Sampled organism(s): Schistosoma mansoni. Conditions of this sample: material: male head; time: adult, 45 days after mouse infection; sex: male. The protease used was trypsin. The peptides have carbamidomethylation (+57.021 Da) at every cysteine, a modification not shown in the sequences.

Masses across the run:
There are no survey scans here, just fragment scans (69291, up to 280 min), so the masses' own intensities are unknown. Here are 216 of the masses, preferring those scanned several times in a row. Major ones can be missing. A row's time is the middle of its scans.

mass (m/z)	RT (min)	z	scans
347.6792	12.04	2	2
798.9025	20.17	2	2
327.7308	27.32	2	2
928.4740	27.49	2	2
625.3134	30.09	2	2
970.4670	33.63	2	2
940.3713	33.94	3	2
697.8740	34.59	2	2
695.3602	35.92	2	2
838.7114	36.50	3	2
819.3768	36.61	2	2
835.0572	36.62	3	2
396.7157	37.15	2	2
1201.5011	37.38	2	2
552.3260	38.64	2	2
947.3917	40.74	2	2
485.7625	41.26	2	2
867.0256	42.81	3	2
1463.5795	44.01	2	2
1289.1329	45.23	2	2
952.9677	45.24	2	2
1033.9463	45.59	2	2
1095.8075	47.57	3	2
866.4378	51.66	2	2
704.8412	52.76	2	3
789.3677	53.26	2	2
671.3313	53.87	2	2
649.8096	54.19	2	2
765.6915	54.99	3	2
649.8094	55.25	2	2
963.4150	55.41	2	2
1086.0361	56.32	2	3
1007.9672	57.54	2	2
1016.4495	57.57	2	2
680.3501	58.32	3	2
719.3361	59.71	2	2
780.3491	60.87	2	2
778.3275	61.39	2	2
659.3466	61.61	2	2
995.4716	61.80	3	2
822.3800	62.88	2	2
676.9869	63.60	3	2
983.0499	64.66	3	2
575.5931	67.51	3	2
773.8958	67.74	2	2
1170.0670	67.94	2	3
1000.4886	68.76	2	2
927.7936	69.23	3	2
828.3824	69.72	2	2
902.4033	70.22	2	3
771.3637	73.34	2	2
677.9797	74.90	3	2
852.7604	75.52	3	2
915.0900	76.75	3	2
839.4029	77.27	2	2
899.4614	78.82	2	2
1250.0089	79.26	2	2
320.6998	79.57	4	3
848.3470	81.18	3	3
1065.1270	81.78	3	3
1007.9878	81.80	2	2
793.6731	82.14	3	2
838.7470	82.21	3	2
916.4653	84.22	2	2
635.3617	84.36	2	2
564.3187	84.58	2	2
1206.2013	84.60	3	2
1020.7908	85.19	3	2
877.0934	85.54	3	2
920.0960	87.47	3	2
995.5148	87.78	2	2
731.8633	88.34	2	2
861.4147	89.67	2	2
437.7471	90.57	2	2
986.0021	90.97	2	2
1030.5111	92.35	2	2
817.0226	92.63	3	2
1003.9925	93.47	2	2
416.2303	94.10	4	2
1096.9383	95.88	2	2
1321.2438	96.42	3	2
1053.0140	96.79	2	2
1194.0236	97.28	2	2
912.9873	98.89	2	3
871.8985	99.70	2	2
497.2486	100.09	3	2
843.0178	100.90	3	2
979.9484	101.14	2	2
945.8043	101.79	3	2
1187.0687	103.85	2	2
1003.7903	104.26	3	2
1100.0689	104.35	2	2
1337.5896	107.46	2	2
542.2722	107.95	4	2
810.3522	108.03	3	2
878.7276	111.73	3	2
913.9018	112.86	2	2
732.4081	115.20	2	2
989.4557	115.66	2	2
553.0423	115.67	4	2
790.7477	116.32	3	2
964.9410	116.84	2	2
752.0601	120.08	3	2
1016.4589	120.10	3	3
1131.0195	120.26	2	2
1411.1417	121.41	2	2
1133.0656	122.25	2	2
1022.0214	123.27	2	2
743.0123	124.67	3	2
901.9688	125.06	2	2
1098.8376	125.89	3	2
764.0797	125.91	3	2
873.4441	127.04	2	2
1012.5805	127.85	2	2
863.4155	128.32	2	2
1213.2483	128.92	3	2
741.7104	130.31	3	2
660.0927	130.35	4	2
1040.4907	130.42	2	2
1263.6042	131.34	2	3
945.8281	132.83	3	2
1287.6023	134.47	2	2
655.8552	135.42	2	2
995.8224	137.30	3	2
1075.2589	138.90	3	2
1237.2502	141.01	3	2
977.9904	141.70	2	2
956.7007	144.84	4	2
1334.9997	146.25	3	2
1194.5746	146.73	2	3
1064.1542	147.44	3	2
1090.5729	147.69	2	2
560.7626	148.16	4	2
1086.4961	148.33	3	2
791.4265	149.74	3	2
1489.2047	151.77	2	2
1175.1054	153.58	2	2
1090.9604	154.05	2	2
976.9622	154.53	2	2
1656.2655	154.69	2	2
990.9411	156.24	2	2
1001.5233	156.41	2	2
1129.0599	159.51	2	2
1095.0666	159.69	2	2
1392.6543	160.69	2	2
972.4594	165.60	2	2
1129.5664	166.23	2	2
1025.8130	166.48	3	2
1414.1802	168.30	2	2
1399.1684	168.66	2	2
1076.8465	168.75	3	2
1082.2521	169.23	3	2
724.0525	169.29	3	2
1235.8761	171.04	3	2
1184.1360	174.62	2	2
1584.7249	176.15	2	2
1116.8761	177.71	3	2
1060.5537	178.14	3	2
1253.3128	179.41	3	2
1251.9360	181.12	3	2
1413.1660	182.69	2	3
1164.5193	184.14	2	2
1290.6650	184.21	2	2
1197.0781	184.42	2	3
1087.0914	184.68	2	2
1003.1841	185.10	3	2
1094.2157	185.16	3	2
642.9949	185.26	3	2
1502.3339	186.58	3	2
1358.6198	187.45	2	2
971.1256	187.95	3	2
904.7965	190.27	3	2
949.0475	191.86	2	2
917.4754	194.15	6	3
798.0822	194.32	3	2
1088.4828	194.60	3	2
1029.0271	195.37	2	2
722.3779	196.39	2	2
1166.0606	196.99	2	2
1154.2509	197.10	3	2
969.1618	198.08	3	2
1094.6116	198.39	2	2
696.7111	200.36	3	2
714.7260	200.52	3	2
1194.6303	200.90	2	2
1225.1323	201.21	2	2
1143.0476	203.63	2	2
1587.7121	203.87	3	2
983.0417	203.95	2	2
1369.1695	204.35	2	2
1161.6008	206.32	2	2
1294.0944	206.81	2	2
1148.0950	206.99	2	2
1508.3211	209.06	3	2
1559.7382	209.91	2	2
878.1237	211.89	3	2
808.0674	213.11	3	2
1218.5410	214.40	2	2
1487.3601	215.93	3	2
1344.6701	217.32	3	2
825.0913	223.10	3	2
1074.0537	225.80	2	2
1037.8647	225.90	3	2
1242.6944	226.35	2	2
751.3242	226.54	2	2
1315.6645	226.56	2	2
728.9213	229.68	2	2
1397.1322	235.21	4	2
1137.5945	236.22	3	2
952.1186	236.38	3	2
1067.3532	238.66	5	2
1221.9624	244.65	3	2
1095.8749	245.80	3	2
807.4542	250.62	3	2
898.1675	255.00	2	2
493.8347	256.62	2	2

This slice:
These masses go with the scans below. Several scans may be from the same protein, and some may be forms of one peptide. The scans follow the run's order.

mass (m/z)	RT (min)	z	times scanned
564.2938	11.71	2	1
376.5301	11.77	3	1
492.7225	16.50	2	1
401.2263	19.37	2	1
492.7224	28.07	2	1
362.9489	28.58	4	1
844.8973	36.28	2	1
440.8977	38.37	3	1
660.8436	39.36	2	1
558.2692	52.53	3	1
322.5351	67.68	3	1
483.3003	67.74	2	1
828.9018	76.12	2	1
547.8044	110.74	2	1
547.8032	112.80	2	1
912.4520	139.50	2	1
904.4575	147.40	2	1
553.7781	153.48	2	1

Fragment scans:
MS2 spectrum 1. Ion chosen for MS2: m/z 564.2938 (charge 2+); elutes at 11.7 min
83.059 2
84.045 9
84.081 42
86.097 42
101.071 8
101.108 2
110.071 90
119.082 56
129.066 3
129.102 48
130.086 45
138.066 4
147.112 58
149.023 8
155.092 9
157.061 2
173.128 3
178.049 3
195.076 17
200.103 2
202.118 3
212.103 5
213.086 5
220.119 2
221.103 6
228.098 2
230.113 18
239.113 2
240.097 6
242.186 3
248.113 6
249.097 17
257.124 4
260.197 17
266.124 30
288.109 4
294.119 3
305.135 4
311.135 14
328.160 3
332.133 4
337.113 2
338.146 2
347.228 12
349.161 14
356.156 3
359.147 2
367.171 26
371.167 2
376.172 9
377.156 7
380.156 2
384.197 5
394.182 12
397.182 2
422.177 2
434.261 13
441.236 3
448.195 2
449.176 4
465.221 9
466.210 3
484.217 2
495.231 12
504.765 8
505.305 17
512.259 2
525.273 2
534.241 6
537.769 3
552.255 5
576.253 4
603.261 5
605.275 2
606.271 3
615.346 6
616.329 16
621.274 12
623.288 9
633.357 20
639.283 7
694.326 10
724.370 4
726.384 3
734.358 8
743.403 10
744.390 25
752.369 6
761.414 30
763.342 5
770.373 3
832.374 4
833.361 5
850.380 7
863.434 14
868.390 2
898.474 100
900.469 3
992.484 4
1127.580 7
Interpreted peaks: 147.112 is y1 | 260.197 is y2 | 347.228 is y3 | 434.261 is y4 | 633.357 is y6 | 761.414 is y7 | 898.474 is y8 | 230.113 is b2 | 367.171 is b3 | 495.231 is b4 | 623.288 is b5 | 694.326 is b6 | 868.390 is b8 | 129.102 is y1-H2O | 130.086 is y1-NH3 | 242.186 is y2-H2O | 615.346 is y6-H2O | 616.329 is y6-NH3 | 743.403 is y7-H2O | 744.390 is y7-NH3 | 504.765 is y9-H2O^2+ | 212.103 is b2-H2O | 213.086 is b2-NH3 | 349.161 is b3-H2O | 605.275 is b5-H2O | 763.342 is b7-H2O | 850.380 is b8-H2O | 202.118 is a2 | 1127.580 is p | 200.103 is int. QA | 257.124 is int. QQ | 266.124 is int. QH | 328.160 is int. QQA | 394.182 is int. QHQ | 465.221 is int. HQQA | 84.045 is Q-NH3 immonium | 84.081 is K-NH3 immonium | 86.097 is L/I immonium | 101.071 is Q immonium | 101.108 is K immonium | 110.071 is H immonium
Best match: TQHQQASSLK
Assignment confidence: 99%

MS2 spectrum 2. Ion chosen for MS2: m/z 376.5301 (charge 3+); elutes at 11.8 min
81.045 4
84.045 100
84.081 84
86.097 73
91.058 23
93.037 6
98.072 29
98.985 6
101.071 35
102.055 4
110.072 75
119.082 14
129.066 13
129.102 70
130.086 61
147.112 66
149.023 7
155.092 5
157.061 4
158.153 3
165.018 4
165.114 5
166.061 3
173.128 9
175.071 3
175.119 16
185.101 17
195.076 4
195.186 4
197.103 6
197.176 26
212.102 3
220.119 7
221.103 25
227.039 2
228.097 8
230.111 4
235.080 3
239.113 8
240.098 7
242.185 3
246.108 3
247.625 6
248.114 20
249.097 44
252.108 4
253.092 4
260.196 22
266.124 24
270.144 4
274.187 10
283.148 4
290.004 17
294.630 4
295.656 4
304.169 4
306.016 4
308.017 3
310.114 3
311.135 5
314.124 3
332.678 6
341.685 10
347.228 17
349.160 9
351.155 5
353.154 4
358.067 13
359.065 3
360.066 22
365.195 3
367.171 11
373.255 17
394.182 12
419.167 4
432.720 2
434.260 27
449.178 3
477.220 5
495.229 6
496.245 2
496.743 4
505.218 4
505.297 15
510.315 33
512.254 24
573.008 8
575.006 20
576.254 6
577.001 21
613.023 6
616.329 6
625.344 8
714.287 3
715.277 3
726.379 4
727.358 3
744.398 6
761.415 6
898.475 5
Same neutral mass as scan 1, in a different charge state and at about the same time. The peaks in common include scan 1's b3, b4, y1, y2, y3, y4, y7 and y8.
Interpreted peaks: 147.112 is y1 | 260.196 is y2 | 347.228 is y3 | 434.260 is y4 | 505.297 is y5 | 761.415 is y7 | 898.475 is y8 | 230.111 is b2 | 367.171 is b3 | 495.229 is b4 | 129.102 is y1-H2O | 130.086 is y1-NH3 | 242.185 is y2-H2O | 165.114 is y3-H2O^2+ | 616.329 is y6-NH3 | 212.102 is b2-H2O | 349.160 is b3-H2O | 477.220 is b4-H2O | 239.113 is b4-H2O^2+ | 228.097 is int. ASS-H2O | 246.108 is int. ASS | 394.182 is int. QHQ | 84.045 is Q-NH3 immonium | 84.081 is K-NH3 immonium | 86.097 is L/I immonium | 101.071 is Q immonium | 110.072 is H immonium
Best match: TQHQQASSLK
Assignment confidence: 99%

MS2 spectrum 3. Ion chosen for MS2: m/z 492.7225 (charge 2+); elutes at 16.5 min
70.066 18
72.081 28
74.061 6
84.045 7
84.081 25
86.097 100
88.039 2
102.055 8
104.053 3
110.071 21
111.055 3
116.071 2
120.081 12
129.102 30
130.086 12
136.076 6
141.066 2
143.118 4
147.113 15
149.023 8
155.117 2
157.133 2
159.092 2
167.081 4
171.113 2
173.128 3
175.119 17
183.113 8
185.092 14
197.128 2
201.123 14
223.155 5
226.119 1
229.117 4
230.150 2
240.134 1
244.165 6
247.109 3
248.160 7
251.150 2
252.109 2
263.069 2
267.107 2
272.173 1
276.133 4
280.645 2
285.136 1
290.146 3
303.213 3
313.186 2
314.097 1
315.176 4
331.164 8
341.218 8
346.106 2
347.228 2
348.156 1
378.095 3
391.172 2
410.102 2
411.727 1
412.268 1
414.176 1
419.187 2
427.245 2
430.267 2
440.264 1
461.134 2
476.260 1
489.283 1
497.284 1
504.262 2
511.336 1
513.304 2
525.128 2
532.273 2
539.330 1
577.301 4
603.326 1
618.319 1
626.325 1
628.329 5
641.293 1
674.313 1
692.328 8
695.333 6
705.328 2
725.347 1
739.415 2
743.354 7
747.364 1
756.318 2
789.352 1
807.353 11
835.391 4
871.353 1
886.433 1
Interpreted peaks: 147.113 is y1 | 248.160 is y2 | 347.228 is y3 | 641.293 is y5 | 756.318 is y6 | 871.353 is y7 | 229.117 is b2 | 129.102 is y1-H2O | 130.086 is y1-NH3 | 230.150 is y2-H2O | 430.267 is y4-CH4SO | 577.301 is y5-CH4SO | 692.328 is y6-CH4SO | 807.353 is y7-CH4SO | 201.123 is a2 | 348.156 is int. M[Oxidation]VT | 378.095 is int. DDM[Oxidation] | 410.102 is int. DM[Oxidation]M[Oxidation] | 525.128 is int. DDM[Oxidation]M[Oxidation] | 72.081 is V immonium | 74.061 is T immonium | 84.081 is K-NH3 immonium | 86.097 is L/I immonium | 88.039 is D immonium | 104.053 is M immonium
Best match: LDDM[Oxidation]M[Oxidation]VTK
Assignment confidence: 99%

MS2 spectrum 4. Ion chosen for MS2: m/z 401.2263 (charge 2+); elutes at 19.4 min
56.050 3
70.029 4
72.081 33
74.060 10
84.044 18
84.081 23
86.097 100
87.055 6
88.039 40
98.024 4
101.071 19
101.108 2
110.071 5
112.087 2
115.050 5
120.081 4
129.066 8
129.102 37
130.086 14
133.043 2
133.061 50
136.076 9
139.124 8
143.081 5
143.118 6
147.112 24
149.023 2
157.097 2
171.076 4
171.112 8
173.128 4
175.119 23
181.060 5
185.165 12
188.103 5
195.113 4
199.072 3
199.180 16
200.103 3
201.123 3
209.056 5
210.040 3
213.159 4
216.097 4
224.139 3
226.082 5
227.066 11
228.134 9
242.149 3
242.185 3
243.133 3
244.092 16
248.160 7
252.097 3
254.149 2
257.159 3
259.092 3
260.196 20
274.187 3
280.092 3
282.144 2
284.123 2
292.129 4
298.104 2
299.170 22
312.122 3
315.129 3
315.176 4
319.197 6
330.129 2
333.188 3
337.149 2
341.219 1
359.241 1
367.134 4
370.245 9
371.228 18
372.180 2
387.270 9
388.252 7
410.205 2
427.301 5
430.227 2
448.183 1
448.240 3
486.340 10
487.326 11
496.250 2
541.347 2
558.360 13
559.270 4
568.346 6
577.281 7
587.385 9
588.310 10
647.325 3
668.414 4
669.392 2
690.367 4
Interpreted peaks: 147.112 is y1 | 260.196 is y2 | 388.252 is y3 | 487.326 is y4 | 558.360 is y5 | 244.092 is b2 | 315.129 is b3 | 129.102 is y1-H2O | 130.086 is y1-NH3 | 242.185 is y2-H2O | 370.245 is y3-H2O | 371.228 is y3-NH3 | 669.392 is y6-NH3 | 226.082 is b2-H2O | 227.066 is b2-NH3 | 298.104 is b3-NH3 | 88.039 is a1 | 216.097 is a2 | 299.170 is int. QAV | 341.219 is int. VQL | 72.081 is V immonium | 84.044 is Q-NH3 immonium | 84.081 is K-NH3 immonium | 86.097 is L/I immonium | 101.071 is Q immonium | 101.108 is K immonium
Best match: DQAVQLK
Assignment confidence: 99%

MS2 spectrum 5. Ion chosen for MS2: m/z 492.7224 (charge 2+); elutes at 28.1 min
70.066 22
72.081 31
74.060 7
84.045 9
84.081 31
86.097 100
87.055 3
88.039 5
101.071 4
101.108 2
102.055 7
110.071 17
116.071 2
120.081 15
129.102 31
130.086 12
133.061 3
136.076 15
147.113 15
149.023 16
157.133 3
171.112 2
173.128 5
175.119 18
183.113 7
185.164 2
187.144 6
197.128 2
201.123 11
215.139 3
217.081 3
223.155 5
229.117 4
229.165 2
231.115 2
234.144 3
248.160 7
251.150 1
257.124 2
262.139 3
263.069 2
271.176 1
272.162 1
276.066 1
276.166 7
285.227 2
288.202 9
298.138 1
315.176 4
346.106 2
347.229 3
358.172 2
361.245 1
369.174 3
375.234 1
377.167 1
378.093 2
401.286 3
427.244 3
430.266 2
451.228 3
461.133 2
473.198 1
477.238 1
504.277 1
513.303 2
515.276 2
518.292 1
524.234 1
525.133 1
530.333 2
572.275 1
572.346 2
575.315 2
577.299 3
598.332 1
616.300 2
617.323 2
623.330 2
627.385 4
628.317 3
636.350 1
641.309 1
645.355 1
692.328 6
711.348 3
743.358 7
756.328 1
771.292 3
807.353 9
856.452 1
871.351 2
The same precursor as scan 3, but 12 min later. Shared peaks include scan 3's b2, y1, y2, y3, y6 and y7.
Interpreted peaks: 147.113 is y1 | 248.160 is y2 | 347.229 is y3 | 641.309 is y5 | 756.328 is y6 | 871.351 is y7 | 229.117 is b2 | 129.102 is y1-H2O | 130.086 is y1-NH3 | 430.266 is y4-CH4SO | 477.238 is y4-NH3 | 577.299 is y5-CH4SO | 692.328 is y6-CH4SO | 807.353 is y7-CH4SO | 201.123 is a2 | 525.133 is int. DDM[Oxidation]M[Oxidation] | 72.081 is V immonium | 74.060 is T immonium | 84.081 is K-NH3 immonium | 86.097 is L/I immonium | 88.039 is D immonium | 101.108 is K immonium
Best match: LDDM[Oxidation]M[Oxidation]VTK
Assignment confidence: 99%

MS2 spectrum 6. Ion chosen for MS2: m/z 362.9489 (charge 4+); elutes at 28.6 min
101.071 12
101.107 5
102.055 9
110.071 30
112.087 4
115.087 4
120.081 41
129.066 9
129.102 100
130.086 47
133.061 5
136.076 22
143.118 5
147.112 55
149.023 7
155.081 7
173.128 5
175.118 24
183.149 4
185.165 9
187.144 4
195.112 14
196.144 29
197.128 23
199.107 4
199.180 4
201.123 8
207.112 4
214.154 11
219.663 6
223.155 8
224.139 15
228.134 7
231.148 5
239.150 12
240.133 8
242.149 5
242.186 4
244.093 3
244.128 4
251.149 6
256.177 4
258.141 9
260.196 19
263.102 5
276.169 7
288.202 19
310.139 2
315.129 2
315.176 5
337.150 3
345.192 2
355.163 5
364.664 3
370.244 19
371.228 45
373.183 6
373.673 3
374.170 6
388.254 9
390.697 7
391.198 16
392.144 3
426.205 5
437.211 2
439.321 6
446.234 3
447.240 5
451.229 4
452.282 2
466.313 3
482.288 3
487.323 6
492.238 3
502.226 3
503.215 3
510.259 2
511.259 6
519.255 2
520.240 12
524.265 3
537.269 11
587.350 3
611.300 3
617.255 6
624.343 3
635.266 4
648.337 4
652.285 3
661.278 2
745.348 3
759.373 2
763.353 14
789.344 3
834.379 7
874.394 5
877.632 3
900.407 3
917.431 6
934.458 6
Relative to scan 4, the neutral mass is about 647.33 Da heavier. The peaks in common include scan 4's y1, y2, y3 and y4.
Interpreted peaks: 147.112 is y1 | 260.196 is y2 | 388.254 is y3 | 487.323 is y4 | 276.169 is b2 | 391.198 is b3 | 520.240 is b4 | 648.337 is b5 | 763.353 is b6 | 129.102 is y1-H2O | 130.086 is y1-NH3 | 242.186 is y2-H2O | 370.244 is y3-H2O | 371.228 is y3-NH3 | 373.183 is b3-H2O | 374.170 is b3-NH3 | 502.226 is b4-H2O | 503.215 is b4-NH3 | 745.348 is b6-H2O | 373.673 is b6-NH3^2+ | 874.394 is b7-NH3 | 437.211 is b7-H2O^2+ | 101.107 is a1 | 315.129 is int. DQA | 392.144 is int. FDE | 101.071 is Q immonium | 102.055 is E immonium | 120.081 is F immonium
Best match: KFDEKDQAVQLK
Assignment confidence: 99%

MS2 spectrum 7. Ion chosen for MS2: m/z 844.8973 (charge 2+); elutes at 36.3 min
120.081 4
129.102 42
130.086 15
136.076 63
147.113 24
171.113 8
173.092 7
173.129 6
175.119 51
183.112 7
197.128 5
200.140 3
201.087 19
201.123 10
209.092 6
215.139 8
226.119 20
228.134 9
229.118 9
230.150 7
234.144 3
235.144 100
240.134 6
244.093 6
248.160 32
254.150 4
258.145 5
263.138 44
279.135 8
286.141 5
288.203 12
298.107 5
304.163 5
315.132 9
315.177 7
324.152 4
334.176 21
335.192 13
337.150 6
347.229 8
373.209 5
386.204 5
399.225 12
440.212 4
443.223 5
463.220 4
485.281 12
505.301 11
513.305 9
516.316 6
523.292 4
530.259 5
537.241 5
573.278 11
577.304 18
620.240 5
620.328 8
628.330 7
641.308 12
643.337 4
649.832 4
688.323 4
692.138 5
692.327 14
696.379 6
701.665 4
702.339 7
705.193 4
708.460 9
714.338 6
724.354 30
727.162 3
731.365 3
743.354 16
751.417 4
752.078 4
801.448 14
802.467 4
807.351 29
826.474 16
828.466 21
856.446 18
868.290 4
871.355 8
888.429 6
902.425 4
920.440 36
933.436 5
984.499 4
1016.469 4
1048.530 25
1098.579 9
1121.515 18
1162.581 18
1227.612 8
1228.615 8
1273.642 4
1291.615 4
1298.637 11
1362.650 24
Compared with scan 3, the neutral mass is about 704.35 Da heavier. Shared peaks include that scan's y1, y2, y3, y5 and y7.
Interpreted peaks: 147.113 is y1 | 248.160 is y2 | 347.229 is y3 | 641.308 is y5 | 871.355 is y7 | 263.138 is b2 | 334.176 is b3 | 463.220 is b4 | 129.102 is y1-H2O | 130.086 is y1-NH3 | 230.150 is y2-H2O | 577.304 is y5-CH4SO | 692.327 is y6-CH4SO | 807.351 is y7-CH4SO | 920.440 is y8-CH4SO | 1048.530 is y9-CH4SO | 1162.581 is y10-CH4SO | 1291.615 is y11-CH4SO | 1362.650 is y12-CH4SO | 688.323 is b6-NH3 | 235.144 is a2 | 315.132 is int. AEN | 443.223 is int. AENK | 136.076 is Y immonium
Best match: YVAENKLDDM[Oxidation]M[Oxidation]VTK
Assignment confidence: 99%

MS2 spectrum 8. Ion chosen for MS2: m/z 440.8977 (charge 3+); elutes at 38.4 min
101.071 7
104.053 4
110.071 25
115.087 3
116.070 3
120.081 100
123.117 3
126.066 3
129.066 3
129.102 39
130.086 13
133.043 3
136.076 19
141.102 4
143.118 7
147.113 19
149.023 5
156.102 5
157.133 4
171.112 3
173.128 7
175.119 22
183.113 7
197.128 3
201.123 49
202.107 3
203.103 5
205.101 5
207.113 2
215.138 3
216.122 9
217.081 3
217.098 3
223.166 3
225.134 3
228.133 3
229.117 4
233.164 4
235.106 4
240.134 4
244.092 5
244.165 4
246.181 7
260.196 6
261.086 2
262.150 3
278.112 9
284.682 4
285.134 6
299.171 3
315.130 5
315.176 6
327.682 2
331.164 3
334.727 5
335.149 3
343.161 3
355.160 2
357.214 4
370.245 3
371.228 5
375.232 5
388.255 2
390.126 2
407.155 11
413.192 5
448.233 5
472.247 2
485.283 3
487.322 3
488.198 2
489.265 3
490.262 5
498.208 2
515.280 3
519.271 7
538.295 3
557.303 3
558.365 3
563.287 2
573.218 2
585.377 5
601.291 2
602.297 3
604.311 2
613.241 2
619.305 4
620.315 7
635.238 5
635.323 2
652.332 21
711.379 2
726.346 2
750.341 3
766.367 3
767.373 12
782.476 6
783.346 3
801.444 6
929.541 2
Compared with scan 6, the neutral mass is about 128.10 Da lighter. Shared peaks include that scan's y1, y2, y3 and y4.
Interpreted peaks: 147.113 is y1 | 260.196 is y2 | 388.255 is y3 | 487.322 is y4 | 244.165 is y4^2+ | 558.365 is y5 | 801.444 is y7 | 929.541 is y8 | 129.102 is y1-H2O | 130.086 is y1-NH3 | 370.245 is y3-H2O | 371.228 is y3-NH3 | 235.106 is a2 | 299.171 is int. QAV | 315.130 is int. DQA | 488.198 is int. DEKD | 101.071 is Q immonium | 120.081 is F immonium
Best match: FDEKDQAVQLK
Assignment confidence: 99%

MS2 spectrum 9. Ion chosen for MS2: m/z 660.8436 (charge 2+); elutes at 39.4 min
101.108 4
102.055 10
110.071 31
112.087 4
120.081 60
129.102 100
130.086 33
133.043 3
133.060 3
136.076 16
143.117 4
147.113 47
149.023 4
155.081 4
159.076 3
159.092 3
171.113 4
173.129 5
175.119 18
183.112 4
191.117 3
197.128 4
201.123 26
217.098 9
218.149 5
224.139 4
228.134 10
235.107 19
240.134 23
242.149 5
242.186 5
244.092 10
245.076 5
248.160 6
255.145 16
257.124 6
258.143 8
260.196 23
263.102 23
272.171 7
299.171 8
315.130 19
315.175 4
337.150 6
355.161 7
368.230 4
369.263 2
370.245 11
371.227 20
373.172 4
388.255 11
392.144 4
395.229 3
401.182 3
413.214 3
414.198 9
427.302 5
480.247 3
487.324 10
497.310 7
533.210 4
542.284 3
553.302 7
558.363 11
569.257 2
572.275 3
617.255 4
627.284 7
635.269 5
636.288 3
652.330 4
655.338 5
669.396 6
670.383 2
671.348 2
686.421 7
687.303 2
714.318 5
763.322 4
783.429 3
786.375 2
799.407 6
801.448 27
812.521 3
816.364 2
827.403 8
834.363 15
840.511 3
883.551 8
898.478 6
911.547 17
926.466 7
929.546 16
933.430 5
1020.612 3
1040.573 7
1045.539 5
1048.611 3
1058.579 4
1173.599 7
Same neutral mass as scan 8, in a different charge state. Shared peaks include that scan's y1, y2, y3, y4, y5, y7 and y8.
Interpreted peaks: 147.113 is y1 | 260.196 is y2 | 388.255 is y3 | 487.324 is y4 | 558.363 is y5 | 686.421 is y6 | 801.448 is y7 | 929.546 is y8 | 1058.579 is y9 | 1173.599 is y10 | 263.102 is b2 | 392.144 is b3 | 635.269 is b5 | 763.322 is b6 | 834.363 is b7 | 933.430 is b8 | 129.102 is y1-H2O | 130.086 is y1-NH3 | 242.186 is y2-H2O | 370.245 is y3-H2O | 371.227 is y3-NH3 | 669.396 is y6-NH3 | 783.429 is y7-H2O | 1040.573 is y9-H2O | 617.255 is b5-H2O | 816.364 is b7-H2O | 235.107 is a2 | 652.330 is p-NH3^2+ | 143.117 is int. AV-CO | 171.113 is int. AV | 228.134 is int. VQ | 240.134 is int. EK-H2O | 242.149 is int. QL | 244.092 is int. DQ | 245.076 is int. DE | 258.143 is int. EK | 299.171 is int. QAV | 315.130 is int. DQA | 355.161 is int. DEK-H2O | 373.172 is int. DEK | 414.198 is int. DQAV | 101.108 is K immonium | 102.055 is E immonium | 120.081 is F immonium
Best match: FDEKDQAVQLK
Assignment confidence: 99%

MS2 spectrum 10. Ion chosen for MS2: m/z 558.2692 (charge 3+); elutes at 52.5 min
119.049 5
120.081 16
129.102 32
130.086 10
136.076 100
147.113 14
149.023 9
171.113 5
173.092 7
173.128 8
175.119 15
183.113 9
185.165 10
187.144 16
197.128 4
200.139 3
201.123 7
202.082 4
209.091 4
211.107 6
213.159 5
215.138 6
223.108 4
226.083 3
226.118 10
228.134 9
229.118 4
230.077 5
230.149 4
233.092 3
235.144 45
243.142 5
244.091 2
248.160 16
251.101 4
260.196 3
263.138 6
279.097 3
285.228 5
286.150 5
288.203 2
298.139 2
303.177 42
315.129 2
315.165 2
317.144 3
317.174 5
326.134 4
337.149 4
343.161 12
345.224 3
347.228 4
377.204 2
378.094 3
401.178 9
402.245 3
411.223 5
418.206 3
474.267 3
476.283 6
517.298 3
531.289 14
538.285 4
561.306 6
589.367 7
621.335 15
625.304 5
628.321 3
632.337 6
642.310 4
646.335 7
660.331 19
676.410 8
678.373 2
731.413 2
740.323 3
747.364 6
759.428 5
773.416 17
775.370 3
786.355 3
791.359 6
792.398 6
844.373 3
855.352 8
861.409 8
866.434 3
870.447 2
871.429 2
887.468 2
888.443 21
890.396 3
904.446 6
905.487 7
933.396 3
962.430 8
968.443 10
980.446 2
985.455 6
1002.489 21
Compared with scan 7, the neutral mass is about 15.99 Da lighter. Shared peaks include that scan's b2, y1, y2 and y3. Shifted by that mass: that scan's y5 to 625.304, y7 to 855.352.
Interpreted peaks: 147.113 is y1 | 248.160 is y2 | 347.228 is y3 | 625.304 is y5 | 740.323 is y6 | 855.352 is y7 | 968.443 is y8 | 263.138 is b2 | 129.102 is y1-H2O | 130.086 is y1-NH3 | 230.149 is y2-H2O | 561.306 is y5-CH4SO | 791.359 is y7-CH4SO | 904.446 is y8-CH4SO | 235.144 is a2 | 315.129 is int. AEN | 378.094 is int. DDM[Oxidation] | 136.076 is Y immonium
Best match: YVAENKLDDM[Oxidation]MVTK
Assignment confidence: 50%
Not ruled out: YVAENKLDDMM[Oxidation]VTK (confidence 45%)
Positional isomers that this scan does not fully resolve.
Probably mixed in: INDLELDQR (2+, m/z 558.29): 175.119 is y1 | 228.134 is b2 | 303.177 is y2 | 343.161 is b3 | 418.206 is y3 | 531.289 is y4 | 660.331 is y5 | 773.416 is y6 | 888.443 is y7 | 1002.489 is y8

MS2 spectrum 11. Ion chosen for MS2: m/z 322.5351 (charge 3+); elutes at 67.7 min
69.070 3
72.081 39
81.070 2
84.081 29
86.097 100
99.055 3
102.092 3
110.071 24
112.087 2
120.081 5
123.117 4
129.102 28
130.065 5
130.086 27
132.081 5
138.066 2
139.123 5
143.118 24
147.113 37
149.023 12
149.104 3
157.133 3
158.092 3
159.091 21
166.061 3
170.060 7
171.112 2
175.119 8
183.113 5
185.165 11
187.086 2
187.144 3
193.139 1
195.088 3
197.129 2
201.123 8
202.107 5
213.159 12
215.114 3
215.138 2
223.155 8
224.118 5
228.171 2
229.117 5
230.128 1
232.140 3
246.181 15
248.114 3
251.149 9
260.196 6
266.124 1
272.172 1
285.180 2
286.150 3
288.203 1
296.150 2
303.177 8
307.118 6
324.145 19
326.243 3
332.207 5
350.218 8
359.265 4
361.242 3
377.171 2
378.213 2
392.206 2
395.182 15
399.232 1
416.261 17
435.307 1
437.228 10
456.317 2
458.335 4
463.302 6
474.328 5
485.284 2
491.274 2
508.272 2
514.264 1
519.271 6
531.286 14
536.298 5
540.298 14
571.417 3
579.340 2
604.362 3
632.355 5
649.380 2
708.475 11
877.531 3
Interpreted peaks: 147.113 is y1 | 246.181 is y2 | 359.265 is y3 | 458.335 is y4 | 571.417 is y5 | 708.475 is y6 | 395.182 is b3 | 129.102 is y1-H2O | 130.086 is y1-NH3 | 228.171 is y2-H2O | 877.531 is y7-NH3 | 377.171 is b3-H2O | 230.128 is a2 | 185.165 is int. IV-CO | 213.159 is int. IV | 223.155 is int. HI-CO | 251.149 is int. HI | 296.150 is int. WH-CO | 324.145 is int. WH | 326.243 is int. IVI | 350.218 is int. HIV | 437.228 is int. WHI | 463.302 is int. HIVI | 536.298 is int. WHIV | 72.081 is V immonium | 84.081 is K-NH3 immonium | 86.097 is L/I immonium | 110.071 is H immonium | 159.091 is W immonium
Best match: AWHIVIVK
Assignment confidence: 99%

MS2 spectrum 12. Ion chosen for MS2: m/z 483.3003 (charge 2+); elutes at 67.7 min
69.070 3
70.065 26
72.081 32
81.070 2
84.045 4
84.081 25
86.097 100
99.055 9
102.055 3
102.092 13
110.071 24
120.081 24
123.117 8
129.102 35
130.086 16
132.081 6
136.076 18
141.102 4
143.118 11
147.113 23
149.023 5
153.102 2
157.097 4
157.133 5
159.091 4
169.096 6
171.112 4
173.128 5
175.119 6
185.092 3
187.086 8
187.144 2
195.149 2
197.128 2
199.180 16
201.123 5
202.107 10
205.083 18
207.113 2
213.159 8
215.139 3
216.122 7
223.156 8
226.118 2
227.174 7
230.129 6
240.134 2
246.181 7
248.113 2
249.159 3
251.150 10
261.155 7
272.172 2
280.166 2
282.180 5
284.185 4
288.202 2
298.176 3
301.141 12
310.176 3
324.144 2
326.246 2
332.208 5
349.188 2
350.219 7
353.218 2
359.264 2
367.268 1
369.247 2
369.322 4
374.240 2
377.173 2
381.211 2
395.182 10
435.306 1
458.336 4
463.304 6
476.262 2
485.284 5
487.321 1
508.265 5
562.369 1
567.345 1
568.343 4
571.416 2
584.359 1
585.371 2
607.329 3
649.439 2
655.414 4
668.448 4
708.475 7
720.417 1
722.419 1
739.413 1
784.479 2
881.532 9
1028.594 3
Same neutral mass as scan 11, in a different charge state and at about the same time. Shared peaks include that scan's b3, y1, y2, y3, y4, y5 and y6.
Interpreted peaks: 147.113 is y1 | 246.181 is y2 | 359.264 is y3 | 458.336 is y4 | 571.416 is y5 | 708.475 is y6 | 395.182 is b3 | 508.265 is b4 | 607.329 is b5 | 720.417 is b6 | 129.102 is y1-H2O | 130.086 is y1-NH3 | 377.173 is b3-H2O | 230.129 is a2 | 326.246 is int. IVI | 350.219 is int. HIV | 463.304 is int. HIVI | 72.081 is V immonium | 84.081 is K-NH3 immonium | 86.097 is L/I immonium | 110.071 is H immonium | 159.091 is W immonium
Best match: AWHIVIVK
Assignment confidence: 99%

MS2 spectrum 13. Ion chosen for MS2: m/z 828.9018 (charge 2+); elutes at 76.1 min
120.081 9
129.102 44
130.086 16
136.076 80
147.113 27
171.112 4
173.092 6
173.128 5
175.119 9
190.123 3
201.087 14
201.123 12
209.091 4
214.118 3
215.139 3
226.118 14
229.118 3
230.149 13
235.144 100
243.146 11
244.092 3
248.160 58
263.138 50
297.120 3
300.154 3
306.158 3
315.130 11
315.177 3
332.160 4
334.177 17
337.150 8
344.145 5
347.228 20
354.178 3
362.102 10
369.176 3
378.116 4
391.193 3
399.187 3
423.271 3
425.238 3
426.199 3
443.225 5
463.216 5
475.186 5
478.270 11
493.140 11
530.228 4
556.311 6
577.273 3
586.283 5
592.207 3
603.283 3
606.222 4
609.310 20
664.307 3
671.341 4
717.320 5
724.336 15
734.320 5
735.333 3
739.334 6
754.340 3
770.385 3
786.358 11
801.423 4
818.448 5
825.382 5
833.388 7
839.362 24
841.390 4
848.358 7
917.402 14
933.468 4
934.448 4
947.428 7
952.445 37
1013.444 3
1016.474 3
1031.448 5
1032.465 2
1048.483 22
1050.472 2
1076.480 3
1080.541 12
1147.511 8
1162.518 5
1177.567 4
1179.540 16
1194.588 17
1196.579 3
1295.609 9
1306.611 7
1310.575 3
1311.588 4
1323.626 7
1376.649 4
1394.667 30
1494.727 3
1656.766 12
Compared with scan 7, the neutral mass is about 31.99 Da lighter. The peaks in common include scan 7's b2, b3, b4, y1, y2 and y3. Shifted by that mass: that scan's y5 to 609.310, y7 to 839.362.
Interpreted peaks: 147.113 is y1 | 248.160 is y2 | 347.228 is y3 | 478.270 is y4 | 609.310 is y5 | 724.336 is y6 | 839.362 is y7 | 952.445 is y8 | 1080.541 is y9 | 1194.588 is y10 | 1323.626 is y11 | 1394.667 is y12 | 263.138 is b2 | 334.177 is b3 | 463.216 is b4 | 818.448 is b7 | 933.468 is b8 | 1048.483 is b9 | 1179.540 is b10 | 1310.575 is b11 | 129.102 is y1-H2O | 130.086 is y1-NH3 | 230.149 is y2-H2O | 1177.567 is y10-NH3 | 1306.611 is y11-NH3 | 1376.649 is y12-H2O | 1162.518 is b10-NH3 | 235.144 is a2 | 171.112 is int. VA | 173.092 is int. AE-CO | 173.128 is int. VT-CO | 201.087 is int. AE | 201.123 is int. VT | 229.118 is int. LD | 243.146 is int. NK | 244.092 is int. EN | 297.120 is int. AEN-H2O | 300.154 is int. VAE | 315.130 is int. AEN | 344.145 is int. LDD | 362.102 is int. DDM | 378.116 is int. DMM | 443.225 is int. AENK | 475.186 is int. LDDM | 493.140 is int. DDMM | 136.076 is Y immonium | 1311.588 is b11 13C
Best match: YVAENKLDDMMVTK
Assignment confidence: 99%

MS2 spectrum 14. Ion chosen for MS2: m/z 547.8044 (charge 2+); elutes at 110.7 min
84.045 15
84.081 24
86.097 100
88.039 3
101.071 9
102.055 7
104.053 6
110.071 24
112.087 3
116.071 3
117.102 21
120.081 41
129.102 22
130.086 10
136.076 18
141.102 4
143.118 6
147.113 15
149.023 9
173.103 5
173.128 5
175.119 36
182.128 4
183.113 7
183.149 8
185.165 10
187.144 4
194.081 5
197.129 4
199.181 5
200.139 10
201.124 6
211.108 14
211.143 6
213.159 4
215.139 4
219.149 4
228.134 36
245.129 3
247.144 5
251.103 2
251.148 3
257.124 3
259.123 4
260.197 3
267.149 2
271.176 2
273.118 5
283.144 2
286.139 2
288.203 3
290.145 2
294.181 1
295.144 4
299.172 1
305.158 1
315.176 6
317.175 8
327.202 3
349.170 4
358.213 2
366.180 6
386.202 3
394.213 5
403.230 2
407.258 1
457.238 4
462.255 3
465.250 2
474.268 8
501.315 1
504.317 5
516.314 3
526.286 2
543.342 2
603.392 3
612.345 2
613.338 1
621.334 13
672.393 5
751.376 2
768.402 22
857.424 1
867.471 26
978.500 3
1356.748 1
Interpreted peaks: 175.119 is y1 | 290.145 is y2 | 403.230 is y3 | 768.402 is y6 | 867.471 is y7 | 228.134 is b2 | 327.202 is b3 | 474.268 is b4 | 621.334 is b5 | 273.118 is y2-NH3 | 386.202 is y3-NH3 | 751.376 is y6-NH3 | 978.500 is y8-NH3 | 211.108 is b2-NH3 | 200.139 is a2 | 219.149 is int. VF-CO | 247.144 is int. VF | 267.149 is int. FF-CO | 295.144 is int. FF | 366.180 is int. FFA | 394.213 is int. VFF | 465.250 is int. VFFA | 84.045 is Q-NH3 immonium | 86.097 is L/I immonium | 88.039 is D immonium | 101.071 is Q immonium | 112.087 is R-NH3 immonium | 120.081 is F immonium
Best match: VQVFFAIDR
Assignment confidence: 99%

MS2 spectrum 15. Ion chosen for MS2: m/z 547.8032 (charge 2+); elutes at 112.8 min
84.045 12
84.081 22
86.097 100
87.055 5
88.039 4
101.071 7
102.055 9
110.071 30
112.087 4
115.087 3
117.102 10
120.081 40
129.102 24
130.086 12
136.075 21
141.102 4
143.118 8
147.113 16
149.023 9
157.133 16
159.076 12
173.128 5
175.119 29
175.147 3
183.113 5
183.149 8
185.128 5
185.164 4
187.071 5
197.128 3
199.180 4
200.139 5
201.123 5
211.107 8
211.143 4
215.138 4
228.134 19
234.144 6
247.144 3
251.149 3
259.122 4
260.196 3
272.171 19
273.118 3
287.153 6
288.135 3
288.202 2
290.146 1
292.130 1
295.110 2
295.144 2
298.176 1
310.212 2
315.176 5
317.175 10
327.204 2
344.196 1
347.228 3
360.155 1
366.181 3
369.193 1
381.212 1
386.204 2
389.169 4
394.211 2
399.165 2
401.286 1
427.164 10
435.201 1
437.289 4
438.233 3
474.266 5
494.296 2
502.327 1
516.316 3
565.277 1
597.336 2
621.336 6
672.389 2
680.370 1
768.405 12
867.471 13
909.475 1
Same precursor as scan 14, but 2 min later. The peaks in common include scan 14's b2, b3, b4, b5, y1, y2, y6 and y7.
Interpreted peaks: 175.119 is y1 | 290.146 is y2 | 768.405 is y6 | 867.471 is y7 | 228.134 is b2 | 327.204 is b3 | 474.266 is b4 | 621.336 is b5 | 273.118 is y2-NH3 | 386.204 is y3-NH3 | 211.107 is b2-NH3 | 200.139 is a2 | 366.181 is int. FFA | 394.211 is int. VFF | 84.045 is Q-NH3 immonium | 86.097 is L/I immonium | 88.039 is D immonium | 101.071 is Q immonium | 112.087 is R-NH3 immonium | 120.081 is F immonium
Best match: VQVFFAIDR
Assignment confidence: 99%

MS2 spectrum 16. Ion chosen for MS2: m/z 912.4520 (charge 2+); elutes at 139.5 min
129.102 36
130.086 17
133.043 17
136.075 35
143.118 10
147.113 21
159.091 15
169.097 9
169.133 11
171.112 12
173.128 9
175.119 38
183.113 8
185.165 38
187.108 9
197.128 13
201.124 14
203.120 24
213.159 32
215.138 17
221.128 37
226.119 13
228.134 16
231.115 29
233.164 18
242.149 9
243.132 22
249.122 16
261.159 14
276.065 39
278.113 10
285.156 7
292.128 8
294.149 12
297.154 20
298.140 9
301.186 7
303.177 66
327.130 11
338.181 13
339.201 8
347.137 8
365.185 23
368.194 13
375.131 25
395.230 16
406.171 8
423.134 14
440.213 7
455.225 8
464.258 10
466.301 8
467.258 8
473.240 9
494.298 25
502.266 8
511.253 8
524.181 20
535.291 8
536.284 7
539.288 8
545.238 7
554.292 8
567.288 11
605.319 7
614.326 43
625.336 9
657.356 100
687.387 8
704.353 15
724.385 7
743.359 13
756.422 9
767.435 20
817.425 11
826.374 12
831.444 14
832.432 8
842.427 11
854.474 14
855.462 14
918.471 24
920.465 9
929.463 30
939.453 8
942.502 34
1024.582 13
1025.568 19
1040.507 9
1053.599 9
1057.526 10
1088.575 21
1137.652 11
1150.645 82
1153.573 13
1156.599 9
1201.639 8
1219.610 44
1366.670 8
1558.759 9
Interpreted peaks: 147.113 is y1 | 294.149 is y2 | 365.185 is y3 | 464.258 is y4 | 535.291 is y5 | 831.444 is y8 | 918.471 is y9 | 1088.575 is y11 | 249.122 is b2 | 524.181 is b4 | 129.102 is y1-H2O | 130.086 is y1-NH3 | 301.186 is y3-CH4SO | 767.435 is y8-CH4SO | 854.474 is y9-CH4SO | 1024.582 is y11-CH4SO | 536.284 is y11-NH3^2+ | 1558.759 is y15-NH3 | 231.115 is b2-H2O | 221.128 is a2 | 133.043 is C(cam) immonium
Best match: TFCDVLGLSPAQAVAM[Oxidation]K
Assignment confidence: 99%

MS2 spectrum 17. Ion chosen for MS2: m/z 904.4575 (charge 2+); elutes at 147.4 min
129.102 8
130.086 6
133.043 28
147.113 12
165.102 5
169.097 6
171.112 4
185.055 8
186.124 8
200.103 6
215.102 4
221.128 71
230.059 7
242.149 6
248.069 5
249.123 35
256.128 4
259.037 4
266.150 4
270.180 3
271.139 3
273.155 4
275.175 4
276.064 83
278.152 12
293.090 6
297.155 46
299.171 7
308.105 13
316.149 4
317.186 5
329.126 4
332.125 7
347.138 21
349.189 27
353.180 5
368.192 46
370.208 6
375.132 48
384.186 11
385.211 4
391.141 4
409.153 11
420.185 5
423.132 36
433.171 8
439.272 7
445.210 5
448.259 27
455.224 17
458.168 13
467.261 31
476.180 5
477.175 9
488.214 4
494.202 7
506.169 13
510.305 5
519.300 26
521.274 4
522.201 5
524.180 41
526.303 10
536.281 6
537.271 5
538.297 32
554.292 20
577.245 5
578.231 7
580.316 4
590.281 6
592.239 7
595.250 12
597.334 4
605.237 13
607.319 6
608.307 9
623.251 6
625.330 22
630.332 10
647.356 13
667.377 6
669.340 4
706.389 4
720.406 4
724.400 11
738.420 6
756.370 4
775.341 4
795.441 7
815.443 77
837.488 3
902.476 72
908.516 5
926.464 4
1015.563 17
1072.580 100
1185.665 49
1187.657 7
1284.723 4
Against scan 16, this peptide measures about 15.99 Da lighter. Shared peaks include scan 16's b2, b4 and y1. Shifted by that mass: scan 16's y2 to 278.152, y3 to 349.189, y4 to 448.259, y5 to 519.300, y8 to 815.443.
Interpreted peaks: 147.113 is y1 | 278.152 is y2 | 349.189 is y3 | 448.259 is y4 | 519.300 is y5 | 647.356 is y6 | 815.443 is y8 | 902.476 is y9 | 1015.563 is y10 | 1072.580 is y11 | 1185.665 is y12 | 1284.723 is y13 | 249.123 is b2 | 409.153 is b3 | 524.180 is b4 | 623.251 is b5 | 129.102 is y1-H2O | 130.086 is y1-NH3 | 630.332 is y6-NH3 | 391.141 is b3-H2O | 506.169 is b4-H2O | 605.237 is b5-H2O | 775.341 is b7-H2O | 221.128 is a2 | 595.250 is a5 | 169.097 is int. PA | 171.112 is int. LG | 200.103 is int. AQ | 215.102 is int. DV | 242.149 is int. AVA | 248.069 is int. CD-CO | 256.128 is int. SPA | 270.180 is int. VLG | 271.139 is int. AQA | 276.064 is int. CD | 297.155 is int. PAQ | 299.171 is int. QAV | 308.105 is int. FC | 368.192 is int. PAQA | 370.208 is int. AQAV | 375.132 is int. CDV | 384.186 is int. SPAQ | 423.132 is int. FCD | 467.261 is int. PAQAV | 488.214 is int. CDVL | 522.201 is int. FCDV | 538.297 is int. PAQAVA | 133.043 is C(cam) immonium
Best match: TFCDVLGLSPAQAVAMK
Assignment confidence: 99%

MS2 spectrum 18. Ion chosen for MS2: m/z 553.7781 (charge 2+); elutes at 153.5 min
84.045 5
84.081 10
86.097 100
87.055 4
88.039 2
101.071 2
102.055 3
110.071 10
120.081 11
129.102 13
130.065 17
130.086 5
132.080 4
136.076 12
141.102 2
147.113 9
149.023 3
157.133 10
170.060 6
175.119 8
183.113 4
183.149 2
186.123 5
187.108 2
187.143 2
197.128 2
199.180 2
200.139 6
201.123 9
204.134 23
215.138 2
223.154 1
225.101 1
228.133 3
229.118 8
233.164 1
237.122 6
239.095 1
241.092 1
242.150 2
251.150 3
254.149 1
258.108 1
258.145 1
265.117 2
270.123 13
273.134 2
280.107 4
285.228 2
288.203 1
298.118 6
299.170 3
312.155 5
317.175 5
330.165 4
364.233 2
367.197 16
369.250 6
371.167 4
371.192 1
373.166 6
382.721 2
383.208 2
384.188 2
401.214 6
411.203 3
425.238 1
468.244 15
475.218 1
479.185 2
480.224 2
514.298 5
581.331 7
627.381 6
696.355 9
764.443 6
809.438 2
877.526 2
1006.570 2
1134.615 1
Interpreted peaks: 147.113 is y1 | 204.134 is y2 | 367.197 is y3 | 468.244 is y4 | 581.331 is y5 | 696.355 is y6 | 809.438 is y7 | 298.118 is b2 | 411.203 is b3 | 129.102 is y1-H2O | 130.086 is y1-NH3 | 186.123 is y2-H2O | 187.108 is y2-NH3 | 280.107 is b2-H2O | 84.045 is a1 | 270.123 is a2 | 383.208 is a3 | 187.143 is int. IT-CO | 197.128 is int. IT-H2O | 201.123 is int. LD-CO | 215.138 is int. IT | 229.118 is int. LD | 237.122 is int. TY-CO | 265.117 is int. TY | 312.155 is int. DIT-H2O | 330.165 is int. DIT | 84.081 is K-NH3 immonium | 86.097 is L/I immonium | 88.039 is D immonium | 101.071 is Q immonium | 136.076 is Y immonium
Best match: [Gln->pyro-Glu]-QWLDITYGK
Assignment confidence: 99%

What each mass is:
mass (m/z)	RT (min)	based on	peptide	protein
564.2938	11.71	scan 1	TQHQQASSLK	Sm 20.8
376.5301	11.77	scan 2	TQHQQASSLK	Sm 20.8
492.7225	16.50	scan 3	LDDM[Oxidation]M[Oxidation]VTK	Sm 20.8
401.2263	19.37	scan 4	DQAVQLK	Sm 20.8
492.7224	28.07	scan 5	LDDM[Oxidation]M[Oxidation]VTK	Sm 20.8
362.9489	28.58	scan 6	KFDEKDQAVQLK	Sm 20.8
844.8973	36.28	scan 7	YVAENKLDDM[Oxidation]M[Oxidation]VTK	Sm 20.8
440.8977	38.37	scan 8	FDEKDQAVQLK	Sm 20.8
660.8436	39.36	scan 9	FDEKDQAVQLK	Sm 20.8
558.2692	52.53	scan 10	YVAENKLDDM[Oxidation]MVTK (site uncertain)	Sm 20.8
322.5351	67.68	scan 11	AWHIVIVK	Sm 20.8
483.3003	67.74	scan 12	AWHIVIVK	Sm 20.8
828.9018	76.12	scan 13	YVAENKLDDMMVTK	Sm 20.8
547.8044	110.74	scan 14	VQVFFAIDR	Sm 20.8
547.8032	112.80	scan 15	VQVFFAIDR	Sm 20.8
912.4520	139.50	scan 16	TFCDVLGLSPAQAVAM[Oxidation]K	Sm 20.8
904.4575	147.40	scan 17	TFCDVLGLSPAQAVAMK	Sm 20.8
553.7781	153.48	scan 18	[Gln->pyro-Glu]-QWLDITYGK	Sm 20.8

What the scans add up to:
- Scans 1, 2, 3, 4, 5, 6, 7, 8, 9, 10, 11, 12, 13, 14, 15, 16, 17 and 18: 10 peptides of Sm 20.8 (Sm 20.8, P91804). These scans cover residues 5-13, 27-40, 57-83 and 116-144 of its 181 residues.